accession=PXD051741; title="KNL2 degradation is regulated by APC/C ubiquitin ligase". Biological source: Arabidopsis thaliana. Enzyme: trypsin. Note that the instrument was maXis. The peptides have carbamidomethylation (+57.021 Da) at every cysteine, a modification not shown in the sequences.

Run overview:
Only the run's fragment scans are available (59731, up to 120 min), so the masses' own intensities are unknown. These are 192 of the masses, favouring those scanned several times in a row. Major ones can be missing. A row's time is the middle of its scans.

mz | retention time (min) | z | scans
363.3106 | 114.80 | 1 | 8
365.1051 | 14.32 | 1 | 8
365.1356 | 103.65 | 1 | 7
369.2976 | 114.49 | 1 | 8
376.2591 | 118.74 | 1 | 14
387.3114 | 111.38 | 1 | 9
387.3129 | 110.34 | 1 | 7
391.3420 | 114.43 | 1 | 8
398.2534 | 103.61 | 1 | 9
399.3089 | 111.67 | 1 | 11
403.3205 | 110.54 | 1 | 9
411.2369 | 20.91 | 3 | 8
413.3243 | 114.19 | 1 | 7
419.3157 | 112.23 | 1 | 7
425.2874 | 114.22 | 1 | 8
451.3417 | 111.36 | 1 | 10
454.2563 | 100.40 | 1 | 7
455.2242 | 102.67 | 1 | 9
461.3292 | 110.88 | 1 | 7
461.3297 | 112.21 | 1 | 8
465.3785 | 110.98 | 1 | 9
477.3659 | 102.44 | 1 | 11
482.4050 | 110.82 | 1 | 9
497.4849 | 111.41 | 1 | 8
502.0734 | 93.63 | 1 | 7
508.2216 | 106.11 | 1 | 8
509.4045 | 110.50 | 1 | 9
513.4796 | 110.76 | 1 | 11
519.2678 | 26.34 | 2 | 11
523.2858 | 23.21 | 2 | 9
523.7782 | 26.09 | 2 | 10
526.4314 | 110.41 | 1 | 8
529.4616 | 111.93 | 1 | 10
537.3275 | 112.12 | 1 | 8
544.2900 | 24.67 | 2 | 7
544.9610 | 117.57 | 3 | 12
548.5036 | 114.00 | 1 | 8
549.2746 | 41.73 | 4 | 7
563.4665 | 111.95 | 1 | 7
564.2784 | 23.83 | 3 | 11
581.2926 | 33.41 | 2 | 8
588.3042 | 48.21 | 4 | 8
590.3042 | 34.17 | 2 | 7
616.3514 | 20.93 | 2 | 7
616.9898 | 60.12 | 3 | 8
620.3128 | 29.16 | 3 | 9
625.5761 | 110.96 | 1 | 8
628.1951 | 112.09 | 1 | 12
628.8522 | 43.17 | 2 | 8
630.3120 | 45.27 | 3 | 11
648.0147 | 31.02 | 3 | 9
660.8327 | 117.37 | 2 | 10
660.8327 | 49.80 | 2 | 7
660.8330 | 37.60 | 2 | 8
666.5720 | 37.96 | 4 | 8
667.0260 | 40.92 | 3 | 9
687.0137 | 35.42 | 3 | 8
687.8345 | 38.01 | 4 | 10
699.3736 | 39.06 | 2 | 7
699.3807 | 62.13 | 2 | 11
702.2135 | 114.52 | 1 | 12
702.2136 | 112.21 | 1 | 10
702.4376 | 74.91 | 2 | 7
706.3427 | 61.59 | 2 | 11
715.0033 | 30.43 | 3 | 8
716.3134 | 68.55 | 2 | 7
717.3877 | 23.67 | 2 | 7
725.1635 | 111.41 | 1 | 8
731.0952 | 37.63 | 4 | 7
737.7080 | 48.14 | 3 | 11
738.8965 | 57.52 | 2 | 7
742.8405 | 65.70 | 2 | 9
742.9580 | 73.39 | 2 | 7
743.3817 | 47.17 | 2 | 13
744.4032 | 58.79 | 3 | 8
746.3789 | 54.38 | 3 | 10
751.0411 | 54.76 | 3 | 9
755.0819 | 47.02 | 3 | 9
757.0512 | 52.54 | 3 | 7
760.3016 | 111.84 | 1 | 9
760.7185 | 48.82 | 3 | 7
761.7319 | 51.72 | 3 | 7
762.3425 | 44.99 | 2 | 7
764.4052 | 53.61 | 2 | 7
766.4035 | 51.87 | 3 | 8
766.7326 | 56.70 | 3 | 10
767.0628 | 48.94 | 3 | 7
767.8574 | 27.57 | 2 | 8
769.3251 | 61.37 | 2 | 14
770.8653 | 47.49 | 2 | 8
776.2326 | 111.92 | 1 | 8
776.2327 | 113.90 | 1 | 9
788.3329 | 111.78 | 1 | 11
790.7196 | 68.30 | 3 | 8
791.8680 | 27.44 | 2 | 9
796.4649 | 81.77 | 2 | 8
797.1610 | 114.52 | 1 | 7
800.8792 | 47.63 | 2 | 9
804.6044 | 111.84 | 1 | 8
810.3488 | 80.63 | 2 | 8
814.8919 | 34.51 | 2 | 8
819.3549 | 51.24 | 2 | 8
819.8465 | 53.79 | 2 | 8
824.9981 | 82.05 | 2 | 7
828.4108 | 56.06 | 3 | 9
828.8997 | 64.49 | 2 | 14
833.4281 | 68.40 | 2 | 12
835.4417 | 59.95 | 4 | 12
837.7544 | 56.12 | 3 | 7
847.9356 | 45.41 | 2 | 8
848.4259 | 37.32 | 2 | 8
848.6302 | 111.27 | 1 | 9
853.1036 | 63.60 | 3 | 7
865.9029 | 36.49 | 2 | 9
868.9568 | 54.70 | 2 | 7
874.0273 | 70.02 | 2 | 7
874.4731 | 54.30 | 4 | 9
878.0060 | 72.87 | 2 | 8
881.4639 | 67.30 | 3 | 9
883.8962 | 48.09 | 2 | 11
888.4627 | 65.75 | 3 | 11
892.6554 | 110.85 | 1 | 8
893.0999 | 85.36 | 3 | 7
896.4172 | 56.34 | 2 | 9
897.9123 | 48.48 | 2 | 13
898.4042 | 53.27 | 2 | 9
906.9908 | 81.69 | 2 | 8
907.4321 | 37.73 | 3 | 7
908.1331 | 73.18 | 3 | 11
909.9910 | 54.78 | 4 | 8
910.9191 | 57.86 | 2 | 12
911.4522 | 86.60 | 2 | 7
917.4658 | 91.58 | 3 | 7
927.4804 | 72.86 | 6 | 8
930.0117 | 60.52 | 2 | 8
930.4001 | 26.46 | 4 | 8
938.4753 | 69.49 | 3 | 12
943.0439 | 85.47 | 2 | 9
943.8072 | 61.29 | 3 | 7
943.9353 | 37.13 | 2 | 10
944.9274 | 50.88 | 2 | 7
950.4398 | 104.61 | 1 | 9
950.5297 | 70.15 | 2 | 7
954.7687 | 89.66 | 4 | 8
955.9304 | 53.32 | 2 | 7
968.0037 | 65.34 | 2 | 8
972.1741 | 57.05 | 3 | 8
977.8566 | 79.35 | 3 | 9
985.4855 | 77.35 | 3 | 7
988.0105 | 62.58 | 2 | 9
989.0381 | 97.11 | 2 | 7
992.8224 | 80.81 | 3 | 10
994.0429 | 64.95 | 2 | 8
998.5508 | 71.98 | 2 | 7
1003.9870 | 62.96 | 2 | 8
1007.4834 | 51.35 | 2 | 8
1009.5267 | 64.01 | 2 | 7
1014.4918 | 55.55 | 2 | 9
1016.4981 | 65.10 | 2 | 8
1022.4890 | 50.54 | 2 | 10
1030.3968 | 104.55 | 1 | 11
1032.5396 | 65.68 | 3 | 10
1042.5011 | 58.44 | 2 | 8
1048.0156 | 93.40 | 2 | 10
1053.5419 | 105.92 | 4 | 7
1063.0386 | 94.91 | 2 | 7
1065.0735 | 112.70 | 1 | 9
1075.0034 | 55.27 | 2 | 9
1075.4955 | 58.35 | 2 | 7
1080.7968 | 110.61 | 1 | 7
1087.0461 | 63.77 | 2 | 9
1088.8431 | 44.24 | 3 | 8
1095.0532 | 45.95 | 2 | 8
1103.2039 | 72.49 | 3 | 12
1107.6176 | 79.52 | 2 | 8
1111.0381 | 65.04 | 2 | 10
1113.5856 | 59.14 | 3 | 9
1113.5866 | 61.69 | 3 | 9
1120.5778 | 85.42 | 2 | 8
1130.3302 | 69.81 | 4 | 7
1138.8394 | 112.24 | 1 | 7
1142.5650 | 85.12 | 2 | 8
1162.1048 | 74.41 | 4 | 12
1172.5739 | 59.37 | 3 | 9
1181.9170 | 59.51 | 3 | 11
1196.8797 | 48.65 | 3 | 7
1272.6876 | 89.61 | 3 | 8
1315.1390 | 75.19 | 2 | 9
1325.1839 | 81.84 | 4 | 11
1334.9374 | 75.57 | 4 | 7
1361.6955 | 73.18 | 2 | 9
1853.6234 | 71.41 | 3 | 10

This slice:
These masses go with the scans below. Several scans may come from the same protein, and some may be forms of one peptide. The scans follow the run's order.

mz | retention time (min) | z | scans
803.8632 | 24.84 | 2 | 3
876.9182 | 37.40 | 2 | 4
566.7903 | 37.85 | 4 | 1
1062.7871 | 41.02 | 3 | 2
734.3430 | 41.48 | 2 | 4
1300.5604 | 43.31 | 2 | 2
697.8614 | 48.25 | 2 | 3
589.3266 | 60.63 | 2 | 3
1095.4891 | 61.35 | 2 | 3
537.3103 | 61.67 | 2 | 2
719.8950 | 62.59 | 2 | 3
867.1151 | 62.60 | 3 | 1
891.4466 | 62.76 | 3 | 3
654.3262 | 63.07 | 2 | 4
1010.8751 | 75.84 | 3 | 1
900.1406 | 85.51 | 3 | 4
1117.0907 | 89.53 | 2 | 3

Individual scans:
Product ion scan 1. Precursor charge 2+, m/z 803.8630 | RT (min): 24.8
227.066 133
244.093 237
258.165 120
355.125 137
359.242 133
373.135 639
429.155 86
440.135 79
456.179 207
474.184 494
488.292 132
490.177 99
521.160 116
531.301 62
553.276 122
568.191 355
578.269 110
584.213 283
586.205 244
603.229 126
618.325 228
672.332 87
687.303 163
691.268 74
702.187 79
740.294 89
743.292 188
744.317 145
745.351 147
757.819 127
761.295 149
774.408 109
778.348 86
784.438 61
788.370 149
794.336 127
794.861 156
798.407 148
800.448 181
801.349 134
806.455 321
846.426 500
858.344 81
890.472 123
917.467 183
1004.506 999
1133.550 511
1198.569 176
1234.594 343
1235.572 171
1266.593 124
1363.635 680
Peak identities:
359.242 y3 +LAR
488.292 y4 +E
846.426 y7 +TQE
917.467 y8 +A
1004.506 y9 +S
1133.550 y10 +E
1234.594 y11 +T
1363.635 y12 +E
244.093 b2 +NE
373.135 b3 +E
474.184 b4 +T
603.229 b5 +E
761.295 b7 +SA
227.066 b2-NH3
355.125 b3-H2O
456.179 b4-H2O
586.205 b5-NH3
743.292 b7-H2O
794.861 prec-H2O++
Hits:
1. NEETESATQEELAR, probability 99%
From: Emb1974 (AXX17_At3g06970, A0A178V6X2)

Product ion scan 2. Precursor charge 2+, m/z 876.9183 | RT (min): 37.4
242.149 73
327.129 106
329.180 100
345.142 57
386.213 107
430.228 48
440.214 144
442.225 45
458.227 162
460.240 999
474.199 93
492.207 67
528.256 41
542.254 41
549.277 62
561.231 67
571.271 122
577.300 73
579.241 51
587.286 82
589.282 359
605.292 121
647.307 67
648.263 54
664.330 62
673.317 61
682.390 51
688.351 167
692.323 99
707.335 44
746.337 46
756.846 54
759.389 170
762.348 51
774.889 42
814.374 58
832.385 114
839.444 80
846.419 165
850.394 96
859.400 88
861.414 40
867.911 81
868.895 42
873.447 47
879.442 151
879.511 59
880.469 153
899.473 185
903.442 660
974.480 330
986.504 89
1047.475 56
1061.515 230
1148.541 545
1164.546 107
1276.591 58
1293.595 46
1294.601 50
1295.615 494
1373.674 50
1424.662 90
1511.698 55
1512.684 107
Peak identities:
460.240 y4
589.282 y5 +E
688.351 y6 +V
759.389 y7 +A
846.419 y8 +S
903.442 y9 +G
974.480 y10 +A
1061.515 y11 +S
1148.541 y12 +S
1295.615 y13 +F
1424.662 y14 +E
1511.698 y15 +S
242.149 b3 +GAI
329.180 b4 +S
458.227 b5 +E
605.292 b6 +F
692.323 b7 +S
850.394 b9 +SA
1164.546 b13
1293.595 b14 +E
442.225 y4-H2O
571.271 y5-H2O
440.214 b5-H2O
587.286 b6-H2O
832.385 b9-H2O
1047.475 b12-H2O
430.228 a5
577.300 a6
664.330 a7
867.911 prec-H2O++
1294.601 b14 13C
Hits:
1. GAISEFSSAGSAVEPSEK, probability 99%
From: Emb1974 (AXX17_At3g06970, A0A178V6X2)

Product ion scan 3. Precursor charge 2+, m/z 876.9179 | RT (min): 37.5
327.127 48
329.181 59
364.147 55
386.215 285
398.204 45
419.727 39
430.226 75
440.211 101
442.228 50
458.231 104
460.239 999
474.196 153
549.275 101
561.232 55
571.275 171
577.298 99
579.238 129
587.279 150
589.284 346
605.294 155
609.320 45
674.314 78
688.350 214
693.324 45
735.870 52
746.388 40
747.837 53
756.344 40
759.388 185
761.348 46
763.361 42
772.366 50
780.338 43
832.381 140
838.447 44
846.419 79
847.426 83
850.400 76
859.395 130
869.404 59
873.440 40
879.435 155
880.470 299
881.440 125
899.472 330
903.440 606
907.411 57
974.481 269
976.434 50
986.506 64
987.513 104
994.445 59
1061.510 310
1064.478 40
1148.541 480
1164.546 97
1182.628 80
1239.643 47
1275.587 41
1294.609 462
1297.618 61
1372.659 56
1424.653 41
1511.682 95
Same precursor as scan 2 and at about the same time. The peaks in common include that scan's y7, y8, y9, y10, y11, y12, y14 and y15.
Peak identities:
460.239 y4
589.284 y5 +E
688.350 y6 +V
759.388 y7 +A
846.419 y8 +S
903.440 y9 +G
974.481 y10 +A
1061.510 y11 +S
1148.541 y12 +S
1424.653 y14 +EF
1511.682 y15 +S
756.344 y15++
329.181 b4
605.294 b6 +EF
850.400 b9 +SSA
907.411 b10 +G
994.445 b11 +S
1164.546 b13 +AV
442.228 y4-H2O
571.275 y5-H2O
747.837 y15-NH3++
440.211 b5-H2O
587.279 b6-H2O
674.314 b7-H2O
761.348 b8-H2O
832.381 b9-H2O
976.434 b11-H2O
1275.587 b14-H2O
577.298 a6
364.147 internal SEF
847.426 y8 13C
Hits:
1. GAISEFSSAGSAVEPSEK, probability 99%
From: Emb1974 (AXX17_At3g06970, A0A178V6X2)

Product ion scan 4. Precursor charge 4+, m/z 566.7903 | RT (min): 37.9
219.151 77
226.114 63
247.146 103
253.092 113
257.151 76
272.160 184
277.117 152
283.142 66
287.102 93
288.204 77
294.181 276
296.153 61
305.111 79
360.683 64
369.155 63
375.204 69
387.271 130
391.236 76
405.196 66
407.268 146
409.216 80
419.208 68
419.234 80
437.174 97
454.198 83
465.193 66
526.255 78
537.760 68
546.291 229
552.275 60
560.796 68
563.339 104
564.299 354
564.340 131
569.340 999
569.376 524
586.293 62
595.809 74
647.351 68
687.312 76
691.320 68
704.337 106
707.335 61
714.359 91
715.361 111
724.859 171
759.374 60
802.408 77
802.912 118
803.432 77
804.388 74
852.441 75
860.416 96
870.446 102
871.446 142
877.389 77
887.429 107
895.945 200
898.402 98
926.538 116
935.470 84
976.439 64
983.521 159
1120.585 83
Peak identities:
288.204 y2 +LR
870.446 y7
983.521 y8 +L
1120.585 y9 +H
560.796 y9++
724.859 y12++ +QEA
802.912 y14++ +GV
895.945 y16++ +AN[+0.9840]
247.146 b2 +VF
860.416 b16++
852.441 y7-H2O
552.275 y9-NH3++
887.429 y16-NH3++
219.151 a2
Hits:
1. VFNLAN[+0.9840]GVQEAHLSHTQELR, probability 75%
From: Emb1974 (AXX17_At3g06970, A0A178V6X2), if the peptide is right

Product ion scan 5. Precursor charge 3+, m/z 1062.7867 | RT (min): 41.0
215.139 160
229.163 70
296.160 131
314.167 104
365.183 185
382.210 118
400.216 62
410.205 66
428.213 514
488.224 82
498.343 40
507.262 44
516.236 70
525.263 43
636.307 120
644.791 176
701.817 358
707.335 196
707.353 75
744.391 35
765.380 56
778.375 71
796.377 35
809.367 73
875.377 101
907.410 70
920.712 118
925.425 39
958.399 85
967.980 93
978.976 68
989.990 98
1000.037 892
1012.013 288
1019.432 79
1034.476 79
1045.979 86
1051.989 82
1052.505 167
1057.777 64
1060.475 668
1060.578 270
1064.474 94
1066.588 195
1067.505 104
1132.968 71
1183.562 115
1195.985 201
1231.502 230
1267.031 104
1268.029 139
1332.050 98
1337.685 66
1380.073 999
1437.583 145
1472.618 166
Peak identities:
488.224 y8++
644.791 y11++ +PSE
701.817 y12++ +N
1195.985 y20++
1231.502 y21++ +A
1267.031 y22++ +A
1380.073 y24++ +PE
958.399 y25+++ +N
1472.618 y26++ +A
314.167 b3 +EIA
428.213 b4 +N
525.263 b5 +P
796.377 b8 +EAA
925.425 b9 +E
296.160 b3-H2O
410.205 b4-H2O
507.262 b5-H2O
636.307 b6-H2O
707.335 b7-H2O
778.375 b8-H2O
907.410 b9-H2O
215.139 a2
400.216 a4
Hits:
1. EIANPEAAEEEEEEDVNPSEVDREEDGR, probability 90%
From: Emb1974 (AXX17_At3g06970, A0A178V6X2)

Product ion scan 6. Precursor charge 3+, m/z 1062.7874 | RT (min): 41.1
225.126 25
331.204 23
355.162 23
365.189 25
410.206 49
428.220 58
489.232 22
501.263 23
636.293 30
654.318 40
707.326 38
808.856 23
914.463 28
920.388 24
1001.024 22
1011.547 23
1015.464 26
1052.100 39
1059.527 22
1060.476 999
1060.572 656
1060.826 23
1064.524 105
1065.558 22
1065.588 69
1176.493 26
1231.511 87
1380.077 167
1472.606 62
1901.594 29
Same precursor as scan 5 and at about the same time. Recurring here: that scan's b4, y21++, y24++ and y26++.
Peak identities:
808.856 y14++
1231.511 y21++
1380.077 y24++ +PEA
1472.606 y26++ +AN
428.220 b4
654.318 b6 +PE
225.126 b2-H2O
410.206 b4-H2O
636.293 b6-H2O
707.326 b7-H2O
Hits:
1. EIANPEAAEEEEEEDVNPSEVDREEDGR, probability 60%
From: Emb1974 (AXX17_At3g06970, A0A178V6X2), if the peptide is right

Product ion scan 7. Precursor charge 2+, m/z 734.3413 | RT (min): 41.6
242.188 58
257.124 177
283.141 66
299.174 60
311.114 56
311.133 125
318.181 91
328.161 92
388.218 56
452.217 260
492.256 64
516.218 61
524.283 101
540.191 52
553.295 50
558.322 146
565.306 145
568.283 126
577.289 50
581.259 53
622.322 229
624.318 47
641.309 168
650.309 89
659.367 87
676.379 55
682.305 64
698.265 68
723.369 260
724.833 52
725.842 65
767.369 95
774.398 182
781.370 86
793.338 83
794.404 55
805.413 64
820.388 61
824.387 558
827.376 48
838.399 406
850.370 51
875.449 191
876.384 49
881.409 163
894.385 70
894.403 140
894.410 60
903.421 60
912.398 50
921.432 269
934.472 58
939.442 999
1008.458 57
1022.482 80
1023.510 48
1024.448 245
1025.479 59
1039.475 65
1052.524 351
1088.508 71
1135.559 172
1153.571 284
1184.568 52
Peak identities:
492.256 y4
676.379 y6 +AI
805.413 y7 +E
934.472 y8 +E
1184.568 y10 +YS
641.309 y11++ +P
659.367 y6-NH3
516.218 b5-H2O
725.842 prec-NH3++
Hits:
1. GEPYSEEAISVMR, probability 90%
From: Ribonuclease TUDOR 1 (TSN1, Q8VZG7)

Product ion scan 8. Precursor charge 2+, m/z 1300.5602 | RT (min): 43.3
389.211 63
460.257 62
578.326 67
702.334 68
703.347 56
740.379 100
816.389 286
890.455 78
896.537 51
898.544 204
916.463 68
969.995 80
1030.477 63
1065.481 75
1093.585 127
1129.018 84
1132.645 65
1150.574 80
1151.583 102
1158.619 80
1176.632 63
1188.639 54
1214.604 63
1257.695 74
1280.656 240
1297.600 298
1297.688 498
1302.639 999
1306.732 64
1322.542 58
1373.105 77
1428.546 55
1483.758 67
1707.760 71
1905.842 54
Peak identities:
389.211 y3 +VDR
702.334 y6 +PSE
816.389 y7 +N
1030.477 y9 +DV
Hits:
1. EIANPEAAEEEEEEDVNPSEVDR, probability 60%
From: Emb1974 (AXX17_At3g06970, A0A178V6X2), if the peptide is right

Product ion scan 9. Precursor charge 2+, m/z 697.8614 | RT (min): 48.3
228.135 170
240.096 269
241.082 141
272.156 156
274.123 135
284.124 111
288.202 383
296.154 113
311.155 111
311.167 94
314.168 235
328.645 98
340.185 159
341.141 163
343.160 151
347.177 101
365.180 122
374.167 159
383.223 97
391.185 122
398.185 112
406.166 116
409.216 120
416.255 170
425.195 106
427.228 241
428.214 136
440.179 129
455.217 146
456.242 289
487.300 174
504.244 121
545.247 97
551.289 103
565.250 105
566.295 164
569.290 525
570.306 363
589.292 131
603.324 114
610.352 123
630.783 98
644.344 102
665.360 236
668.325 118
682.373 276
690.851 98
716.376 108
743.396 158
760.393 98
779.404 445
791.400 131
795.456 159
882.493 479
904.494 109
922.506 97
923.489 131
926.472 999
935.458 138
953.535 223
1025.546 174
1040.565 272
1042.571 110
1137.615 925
Peak identities:
569.290 y5
682.373 y6 +L
795.456 y7 +L
882.493 y8 +S
953.535 y9 +A
1040.565 y10 +S
1137.615 y11 +P
551.289 y5-H2O
665.360 y6-NH3
240.096 b2-H2O
241.082 b2-NH3
343.160 internal PSAS
456.242 internal PSASL
Hits:
1. EQPSASLLSSFTK, probability 99%
From: Emb1974 (AXX17_At3g06970, A0A178V6X2)

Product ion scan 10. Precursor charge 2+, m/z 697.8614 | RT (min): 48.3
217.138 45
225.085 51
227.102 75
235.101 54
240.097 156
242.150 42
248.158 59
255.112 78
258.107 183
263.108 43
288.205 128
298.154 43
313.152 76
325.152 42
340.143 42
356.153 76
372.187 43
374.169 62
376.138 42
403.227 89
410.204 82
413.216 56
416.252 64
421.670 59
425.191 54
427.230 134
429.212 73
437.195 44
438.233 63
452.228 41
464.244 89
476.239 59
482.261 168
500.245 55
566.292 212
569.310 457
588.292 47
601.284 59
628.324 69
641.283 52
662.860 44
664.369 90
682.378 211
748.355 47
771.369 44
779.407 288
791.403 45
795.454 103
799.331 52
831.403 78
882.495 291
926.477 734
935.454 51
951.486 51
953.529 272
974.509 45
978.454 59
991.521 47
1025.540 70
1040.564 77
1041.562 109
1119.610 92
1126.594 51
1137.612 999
Same precursor as scan 9 and at about the same time. Shared peaks include that scan's y6, y7, y8, y9, y10 and y11.
Peak identities:
248.158 y2 +TK
482.261 y4 +SF
682.378 y6 +LS
795.454 y7 +L
882.495 y8 +S
953.529 y9 +A
1040.564 y10 +S
1137.612 y11 +P
569.310 y11++
258.107 b2 +EQ
464.244 y4-H2O
664.369 y6-H2O
1119.610 y11-H2O
240.097 b2-H2O
313.152 internal QPS
Hits:
1. EQPSASLLSSFTK, probability 99%
From: Emb1974 (AXX17_At3g06970, A0A178V6X2)

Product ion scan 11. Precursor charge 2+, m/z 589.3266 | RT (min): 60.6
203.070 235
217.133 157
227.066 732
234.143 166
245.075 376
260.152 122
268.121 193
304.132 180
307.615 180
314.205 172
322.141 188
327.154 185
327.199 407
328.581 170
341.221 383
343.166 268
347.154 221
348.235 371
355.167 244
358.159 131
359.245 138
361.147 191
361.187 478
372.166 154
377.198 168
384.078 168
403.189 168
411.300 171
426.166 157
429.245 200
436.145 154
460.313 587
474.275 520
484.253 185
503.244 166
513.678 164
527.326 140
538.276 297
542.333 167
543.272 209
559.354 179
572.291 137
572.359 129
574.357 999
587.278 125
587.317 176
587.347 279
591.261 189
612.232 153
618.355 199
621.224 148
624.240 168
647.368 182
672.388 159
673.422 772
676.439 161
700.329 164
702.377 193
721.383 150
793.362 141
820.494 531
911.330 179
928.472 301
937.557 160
Peak identities:
234.143 y2 +SK
460.313 y4 +LL
574.357 y5 +N
673.422 y6 +V
820.494 y7 +F
245.075 b2 +ED
358.159 b3 +L
227.066 b2-H2O
700.329 b6-H2O
314.205 internal LLS
361.187 internal FVN
Hits:
1. EDLFVNLLSK, probability 99%
From: Emb1974 (AXX17_At3g06970, A0A178V6X2)

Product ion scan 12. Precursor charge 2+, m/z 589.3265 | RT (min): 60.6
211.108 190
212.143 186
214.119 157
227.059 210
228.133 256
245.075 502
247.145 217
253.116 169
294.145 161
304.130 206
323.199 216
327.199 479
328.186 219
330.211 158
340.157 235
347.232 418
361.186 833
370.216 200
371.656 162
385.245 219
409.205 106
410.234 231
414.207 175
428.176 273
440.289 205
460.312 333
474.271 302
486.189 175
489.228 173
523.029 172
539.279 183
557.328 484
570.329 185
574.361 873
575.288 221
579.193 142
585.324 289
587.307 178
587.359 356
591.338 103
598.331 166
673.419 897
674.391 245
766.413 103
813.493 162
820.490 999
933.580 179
Same precursor as scan 11 and at about the same time. Recurring here: that scan's b2, y4, y5, y6 and y7.
Peak identities:
347.232 y3 +LSK
460.312 y4 +L
574.361 y5 +N
673.419 y6 +V
820.490 y7 +F
933.580 y8 +L
245.075 b2 +ED
557.328 y5-NH3
361.186 internal FVN
440.289 internal VNLL
474.271 internal LFVN
Hits:
1. EDLFVNLLSK, probability 99%
From: Emb1974 (AXX17_At3g06970, A0A178V6X2)

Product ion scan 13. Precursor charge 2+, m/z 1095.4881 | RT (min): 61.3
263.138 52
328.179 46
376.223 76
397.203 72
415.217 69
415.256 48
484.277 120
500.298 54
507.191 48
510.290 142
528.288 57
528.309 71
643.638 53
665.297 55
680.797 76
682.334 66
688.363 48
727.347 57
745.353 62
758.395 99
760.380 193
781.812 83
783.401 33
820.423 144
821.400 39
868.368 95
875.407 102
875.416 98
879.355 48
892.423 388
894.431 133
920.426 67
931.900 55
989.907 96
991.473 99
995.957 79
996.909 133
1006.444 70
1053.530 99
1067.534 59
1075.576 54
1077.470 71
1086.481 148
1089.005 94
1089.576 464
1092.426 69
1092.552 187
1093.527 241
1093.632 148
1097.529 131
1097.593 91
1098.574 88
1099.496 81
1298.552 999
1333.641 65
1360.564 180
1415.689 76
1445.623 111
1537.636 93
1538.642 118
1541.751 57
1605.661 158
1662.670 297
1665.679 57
Peak identities:
868.368 y8
1298.552 y12
1445.623 y13 +F
1605.661 y14 +C
1662.670 y15 +G
931.900 y17++ +SI
415.217 b4
528.309 b5 +I
745.353 b7 +GC
892.423 b8 +F
397.203 b4-H2O
510.290 b5-H2O
727.347 b7-H2O
1086.481 prec-H2O++
Hits:
1. IVDSIGCFPGFEDGDFESAK, probability 90%
From: Emb1974 (AXX17_At3g06970, A0A178V6X2)

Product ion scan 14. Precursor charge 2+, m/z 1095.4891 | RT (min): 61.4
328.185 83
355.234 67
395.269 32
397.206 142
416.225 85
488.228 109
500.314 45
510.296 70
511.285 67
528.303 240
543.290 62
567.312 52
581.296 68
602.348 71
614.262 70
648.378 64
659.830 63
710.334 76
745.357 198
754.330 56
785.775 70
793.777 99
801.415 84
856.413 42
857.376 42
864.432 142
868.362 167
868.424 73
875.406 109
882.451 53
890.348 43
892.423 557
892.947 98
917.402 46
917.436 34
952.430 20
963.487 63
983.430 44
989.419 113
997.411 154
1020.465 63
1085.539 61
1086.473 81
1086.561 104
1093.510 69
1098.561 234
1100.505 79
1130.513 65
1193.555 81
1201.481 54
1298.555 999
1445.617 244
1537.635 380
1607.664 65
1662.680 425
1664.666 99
The same precursor as scan 13 and at about the same time. The peaks in common include scan 13's b5, b7, b8, y8, y12, y13 and y15.
Peak identities:
581.296 y5
868.362 y8 +DGD
997.411 y9 +E
1201.481 y11 +GF
1298.555 y12 +P
1445.617 y13 +F
1662.680 y15 +GC
989.419 y18++ +DSI
328.185 b3 +IVD
528.303 b5 +SI
745.357 b7 +GC
892.423 b8 +F
1193.555 b11 +PGF
397.206 b4-H2O
510.296 b5-H2O
567.312 b6-H2O
864.432 a8
1086.473 prec-H2O++
Hits:
1. IVDSIGCFPGFEDGDFESAK, probability 90%
From: Emb1974 (AXX17_At3g06970, A0A178V6X2)

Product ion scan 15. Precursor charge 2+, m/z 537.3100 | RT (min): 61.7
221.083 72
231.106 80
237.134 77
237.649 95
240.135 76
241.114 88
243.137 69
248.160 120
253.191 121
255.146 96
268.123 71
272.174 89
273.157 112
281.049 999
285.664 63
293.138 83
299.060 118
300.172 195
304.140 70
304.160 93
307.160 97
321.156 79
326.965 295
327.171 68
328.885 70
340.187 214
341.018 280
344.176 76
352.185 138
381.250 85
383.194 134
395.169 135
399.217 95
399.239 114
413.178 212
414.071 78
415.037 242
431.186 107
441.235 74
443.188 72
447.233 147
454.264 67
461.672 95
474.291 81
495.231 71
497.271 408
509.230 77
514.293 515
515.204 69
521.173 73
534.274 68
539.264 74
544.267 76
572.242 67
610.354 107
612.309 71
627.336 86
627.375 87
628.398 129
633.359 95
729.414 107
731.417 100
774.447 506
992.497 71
Peak identities:
304.160 y2 +ER
514.293 y4 +PL
627.375 y5 +I
774.447 y6 +F
300.172 b2 +WL
447.233 b3 +F
399.239 y3-H2O
497.271 y4-NH3
610.354 y5-NH3
272.174 a2
340.187 internal PLE
Hits:
1. WLFIPLER, probability 95%
From: Emb1974 (AXX17_At3g06970, A0A178V6X2)

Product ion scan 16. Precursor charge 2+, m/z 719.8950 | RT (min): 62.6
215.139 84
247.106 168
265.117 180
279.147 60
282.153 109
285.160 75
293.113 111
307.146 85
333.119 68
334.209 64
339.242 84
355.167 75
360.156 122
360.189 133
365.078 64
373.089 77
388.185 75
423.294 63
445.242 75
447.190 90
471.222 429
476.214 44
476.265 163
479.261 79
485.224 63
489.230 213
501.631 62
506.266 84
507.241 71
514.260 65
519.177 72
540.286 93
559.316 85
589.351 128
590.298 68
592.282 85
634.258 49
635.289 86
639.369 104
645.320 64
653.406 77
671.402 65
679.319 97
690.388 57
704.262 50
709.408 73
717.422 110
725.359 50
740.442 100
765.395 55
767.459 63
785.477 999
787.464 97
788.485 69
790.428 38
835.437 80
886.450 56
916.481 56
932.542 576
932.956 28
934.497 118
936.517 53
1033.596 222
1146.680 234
Peak identities:
476.265 y4
589.351 y5 +L
785.477 y7 +PV
932.542 y8 +F
1033.596 y9 +T
1146.680 y10 +L
293.113 b2 +EY
507.241 b4 +LT
671.402 y6-NH3
767.459 y7-H2O
388.185 b3-H2O
489.230 b4-H2O
265.117 a2
215.139 internal LT
423.294 internal PVLL
445.242 internal TFPV
639.369 internal PVLLSE
Hits:
1. EYLTFPVLLSEK, probability 99%
From: Emb1974 (AXX17_At3g06970, A0A178V6X2)

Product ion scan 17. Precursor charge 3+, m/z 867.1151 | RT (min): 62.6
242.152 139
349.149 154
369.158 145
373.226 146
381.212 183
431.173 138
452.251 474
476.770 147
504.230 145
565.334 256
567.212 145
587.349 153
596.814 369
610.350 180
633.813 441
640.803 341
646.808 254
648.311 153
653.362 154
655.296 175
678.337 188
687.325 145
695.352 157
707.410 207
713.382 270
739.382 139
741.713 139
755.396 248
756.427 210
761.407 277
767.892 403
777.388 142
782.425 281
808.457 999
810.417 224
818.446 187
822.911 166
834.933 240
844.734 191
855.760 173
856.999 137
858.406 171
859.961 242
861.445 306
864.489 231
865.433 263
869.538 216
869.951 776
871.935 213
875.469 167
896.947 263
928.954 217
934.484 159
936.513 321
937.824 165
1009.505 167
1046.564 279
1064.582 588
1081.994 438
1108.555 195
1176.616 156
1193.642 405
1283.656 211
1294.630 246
Peak identities:
381.212 y3 +SFK
452.251 y4 +A
565.334 y5 +I
707.410 y7 +AA
808.457 y8 +T
936.513 y9 +Q
1064.582 y10 +Q
596.814 y11++ +Q
653.362 y12++ +L
810.417 b7
1108.555 b10 +PSN
1294.630 b11 +W
1046.564 y10-H2O
695.352 b12-H2O++
1009.505 b18-NH3++
782.425 a7
861.445 prec-NH3+++
Hits:
1. LSVLEHMPSNWLQQQTAAIASFK, probability 99%
From: Emb1974 (AXX17_At3g06970, A0A178V6X2)

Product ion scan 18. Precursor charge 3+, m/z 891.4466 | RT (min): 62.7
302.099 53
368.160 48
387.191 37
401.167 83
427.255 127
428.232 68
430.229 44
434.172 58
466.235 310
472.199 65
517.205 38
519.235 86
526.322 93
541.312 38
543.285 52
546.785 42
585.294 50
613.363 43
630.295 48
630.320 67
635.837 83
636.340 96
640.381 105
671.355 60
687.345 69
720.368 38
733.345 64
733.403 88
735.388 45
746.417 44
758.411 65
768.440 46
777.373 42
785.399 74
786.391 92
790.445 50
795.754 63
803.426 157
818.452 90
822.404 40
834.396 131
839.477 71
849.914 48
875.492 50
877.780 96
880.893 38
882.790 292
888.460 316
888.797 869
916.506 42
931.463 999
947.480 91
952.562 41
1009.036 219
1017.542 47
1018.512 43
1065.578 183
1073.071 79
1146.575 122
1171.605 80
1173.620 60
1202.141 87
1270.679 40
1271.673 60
Peak identities:
543.285 y5
630.320 y6 +S
687.345 y7 +G
834.396 y8 +F
931.463 y9 +P
466.235 y9++
427.255 b4
526.322 b5 +V
613.363 b6 +S
785.399 b8 +GD
1171.605 b11 +CLI
1270.679 b12 +V
428.232 y4-H2O
302.099 internal ADD
401.167 internal VADD
1271.673 b12 13C
Hits:
1. VVEVVSGDCLIVADDAVPFGSPAAER, probability 90%
From: Ribonuclease TUDOR 1 (TSN1, Q8VZG7)

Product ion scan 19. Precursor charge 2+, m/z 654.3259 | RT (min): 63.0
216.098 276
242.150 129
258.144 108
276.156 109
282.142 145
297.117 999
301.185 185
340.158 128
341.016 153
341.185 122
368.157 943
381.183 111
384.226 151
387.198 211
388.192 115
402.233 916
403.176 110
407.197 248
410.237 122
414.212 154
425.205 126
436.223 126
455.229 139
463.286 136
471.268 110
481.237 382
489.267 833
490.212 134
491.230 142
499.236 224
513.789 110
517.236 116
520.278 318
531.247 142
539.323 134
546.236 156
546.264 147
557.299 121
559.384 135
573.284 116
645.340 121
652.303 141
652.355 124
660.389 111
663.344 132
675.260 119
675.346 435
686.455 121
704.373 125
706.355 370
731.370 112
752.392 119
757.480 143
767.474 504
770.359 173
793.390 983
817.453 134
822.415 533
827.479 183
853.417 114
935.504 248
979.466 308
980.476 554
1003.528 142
Peak identities:
276.156 y2 +EK
407.197 y3 +M
520.278 y4 +I
706.355 y5 +W
793.390 y6 +S
979.466 y7 +W
216.098 b3 +TGG
258.144 y2-H2O
388.192 y6-H2O++
481.237 y7-H2O++
770.359 b7-H2O
414.212 internal GGLW
573.284 internal LWSW
Hits:
1. TGGLWSWIMEK, probability 99%
From: Emb1974 (AXX17_At3g06970, A0A178V6X2)

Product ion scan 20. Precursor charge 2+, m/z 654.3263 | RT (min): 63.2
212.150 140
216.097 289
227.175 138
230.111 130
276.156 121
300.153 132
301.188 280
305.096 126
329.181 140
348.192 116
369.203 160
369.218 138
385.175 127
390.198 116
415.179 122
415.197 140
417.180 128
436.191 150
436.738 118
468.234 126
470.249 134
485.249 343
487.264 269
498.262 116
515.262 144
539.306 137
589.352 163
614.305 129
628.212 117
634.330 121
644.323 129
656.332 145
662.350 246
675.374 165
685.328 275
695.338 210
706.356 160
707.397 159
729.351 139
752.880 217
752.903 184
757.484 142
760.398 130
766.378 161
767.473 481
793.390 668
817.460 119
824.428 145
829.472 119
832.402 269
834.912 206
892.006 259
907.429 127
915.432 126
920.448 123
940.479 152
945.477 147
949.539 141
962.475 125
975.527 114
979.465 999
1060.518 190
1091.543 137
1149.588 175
Same precursor as scan 19 and at about the same time. Recurring here: that scan's b3, y2, y5, y6 and y7.
Peak identities:
276.156 y2 +EK
706.356 y5 +WIM
793.390 y6 +S
979.465 y7 +W
1149.588 y9 +GL
216.097 b3 +TGG
329.181 b4 +L
515.262 b5 +W
301.188 a4
487.264 a5
Hits:
1. TGGLWSWIMEK, probability 99%
From: Emb1974 (AXX17_At3g06970, A0A178V6X2)

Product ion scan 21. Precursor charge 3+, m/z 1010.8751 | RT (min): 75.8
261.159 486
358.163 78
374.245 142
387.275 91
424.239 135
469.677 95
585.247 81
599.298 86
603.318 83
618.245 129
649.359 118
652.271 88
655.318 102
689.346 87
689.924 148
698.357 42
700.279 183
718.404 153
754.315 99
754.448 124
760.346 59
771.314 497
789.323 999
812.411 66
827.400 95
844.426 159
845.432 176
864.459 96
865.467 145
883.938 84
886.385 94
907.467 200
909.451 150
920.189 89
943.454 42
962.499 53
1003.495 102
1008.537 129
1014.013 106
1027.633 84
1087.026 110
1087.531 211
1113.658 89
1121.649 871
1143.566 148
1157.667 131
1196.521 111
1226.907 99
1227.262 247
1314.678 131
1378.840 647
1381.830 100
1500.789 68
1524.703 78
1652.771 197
Peak identities:
387.275 y3 +LVR
1378.840 y13
689.924 y13++
1121.649 y23++
789.323 b8
886.385 b9 +P
1524.703 b17
1652.771 b18 +Q
700.279 b7-H2O
771.314 b8-H2O
Hits:
1. ADSDEVTAPPAAAIAGSQPVGVNIAELVLVR, probability 60%
From: Ribonuclease TUDOR 1 (TSN1, Q8VZG7), if the peptide is right

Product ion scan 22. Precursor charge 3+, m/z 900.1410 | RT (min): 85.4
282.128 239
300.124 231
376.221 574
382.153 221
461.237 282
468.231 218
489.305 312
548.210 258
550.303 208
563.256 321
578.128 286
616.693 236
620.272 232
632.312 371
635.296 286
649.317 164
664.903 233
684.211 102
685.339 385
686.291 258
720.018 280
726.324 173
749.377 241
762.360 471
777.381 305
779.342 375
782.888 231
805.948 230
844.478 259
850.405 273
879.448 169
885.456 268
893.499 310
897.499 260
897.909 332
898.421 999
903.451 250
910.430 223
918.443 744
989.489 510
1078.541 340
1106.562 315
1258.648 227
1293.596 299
Peak identities:
563.256 y5
282.128 y5++
762.360 y7 +QA
918.443 y9 +GV
989.489 y10 +A
376.221 b3 +VYL
489.305 b4 +L
Hits:
1. VYLLPEFQFVQVFVAGVQAPSM[+15.9949]GR, probability 90%
From: Ribonuclease TUDOR 1 (TSN1, Q8VZG7)

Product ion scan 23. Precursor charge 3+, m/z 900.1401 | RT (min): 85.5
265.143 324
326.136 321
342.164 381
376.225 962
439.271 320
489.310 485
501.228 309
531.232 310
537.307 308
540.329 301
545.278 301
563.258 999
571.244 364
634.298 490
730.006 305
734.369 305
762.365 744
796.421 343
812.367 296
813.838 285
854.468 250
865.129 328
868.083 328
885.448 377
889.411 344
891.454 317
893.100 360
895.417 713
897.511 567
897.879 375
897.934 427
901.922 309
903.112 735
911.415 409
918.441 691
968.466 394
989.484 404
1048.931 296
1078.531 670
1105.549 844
The same precursor as scan 22 and at about the same time. Recurring here: scan 22's b3, b4, y5, y7, y9 and y10.
Peak identities:
563.258 y5
634.298 y6 +A
762.365 y7 +Q
918.441 y9 +GV
989.484 y10 +A
1105.549 y20++
376.225 b3 +VYL
489.310 b4 +L
Hits:
1. VYLLPEFQFVQVFVAGVQAPSM[+15.9949]GR, probability 90%
From: Ribonuclease TUDOR 1 (TSN1, Q8VZG7)

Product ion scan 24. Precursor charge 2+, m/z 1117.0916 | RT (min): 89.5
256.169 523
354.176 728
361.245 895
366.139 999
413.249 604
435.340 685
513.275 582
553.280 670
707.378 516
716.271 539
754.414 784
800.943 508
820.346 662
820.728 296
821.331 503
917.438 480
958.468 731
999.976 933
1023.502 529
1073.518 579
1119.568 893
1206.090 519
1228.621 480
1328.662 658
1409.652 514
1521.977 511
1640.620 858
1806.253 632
Peak identities:
1023.502 y9
1409.652 y13
413.249 b3 +LWI
1119.568 y10-NH3
Hits:
1. LWIINLASGEIEEVVEGFSK, probability 60%
From: Emb1974 (AXX17_At3g06970, A0A178V6X2), if the peptide is right

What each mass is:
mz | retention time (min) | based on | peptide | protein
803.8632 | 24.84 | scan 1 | NEETESATQEELAR | Emb1974 (A0A178V6X2)
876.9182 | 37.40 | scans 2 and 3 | GAISEFSSAGSAVEPSEK | Emb1974 (A0A178V6X2)
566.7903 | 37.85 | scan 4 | VFNLAN[+0.9840]GVQEAHLSHTQELR (uncertain) | Emb1974 (A0A178V6X2), if the peptide is right
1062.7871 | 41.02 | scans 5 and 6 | EIANPEAAEEEEEEDVNPSEVDREEDGR | Emb1974 (A0A178V6X2)
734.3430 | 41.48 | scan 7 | GEPYSEEAISVMR | TSN1
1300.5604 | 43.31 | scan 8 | EIANPEAAEEEEEEDVNPSEVDR (uncertain) | Emb1974 (A0A178V6X2), if the peptide is right
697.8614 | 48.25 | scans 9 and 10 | EQPSASLLSSFTK | Emb1974 (A0A178V6X2)
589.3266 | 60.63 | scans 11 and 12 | EDLFVNLLSK | Emb1974 (A0A178V6X2)
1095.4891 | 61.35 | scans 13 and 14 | IVDSIGCFPGFEDGDFESAK | Emb1974 (A0A178V6X2)
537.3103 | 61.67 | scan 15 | WLFIPLER | Emb1974 (A0A178V6X2)
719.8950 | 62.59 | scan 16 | EYLTFPVLLSEK | Emb1974 (A0A178V6X2)
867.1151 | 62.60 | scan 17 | LSVLEHMPSNWLQQQTAAIASFK | Emb1974 (A0A178V6X2)
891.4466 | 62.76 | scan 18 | VVEVVSGDCLIVADDAVPFGSPAAER | TSN1
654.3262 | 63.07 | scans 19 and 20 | TGGLWSWIMEK | Emb1974 (A0A178V6X2)
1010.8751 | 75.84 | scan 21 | ADSDEVTAPPAAAIAGSQPVGVNIAELVLVR (uncertain) | TSN1, if the peptide is right
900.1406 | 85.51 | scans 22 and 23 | VYLLPEFQFVQVFVAGVQAPSM[+15.9949]GR | TSN1
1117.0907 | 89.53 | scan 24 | LWIINLASGEIEEVVEGFSK (uncertain) | Emb1974 (A0A178V6X2), if the peptide is right

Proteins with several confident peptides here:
- Scans 1, 2, 3, 5, 9, 10, 11, 12, 13, 14, 15, 16, 17, 19 and 20: 10 peptides of Emb1974 (AXX17_At3g06970, A0A178V6X2). These scans cover residues 177-188, 301-320, 367-377, 458-493, 534-541, 596-613, 630-657, 686-699 and 716-725 of its 772 residues. Scans 4, 6, 8 and 24 may belong here too.
- Scans 7, 18, 22 and 23: 3 peptides of Ribonuclease TUDOR 1 (TSN1, Q8VZG7). These scans cover residues 203-226, 384-409 and 626-638 of its 991 residues. Scan 21 may belong here too.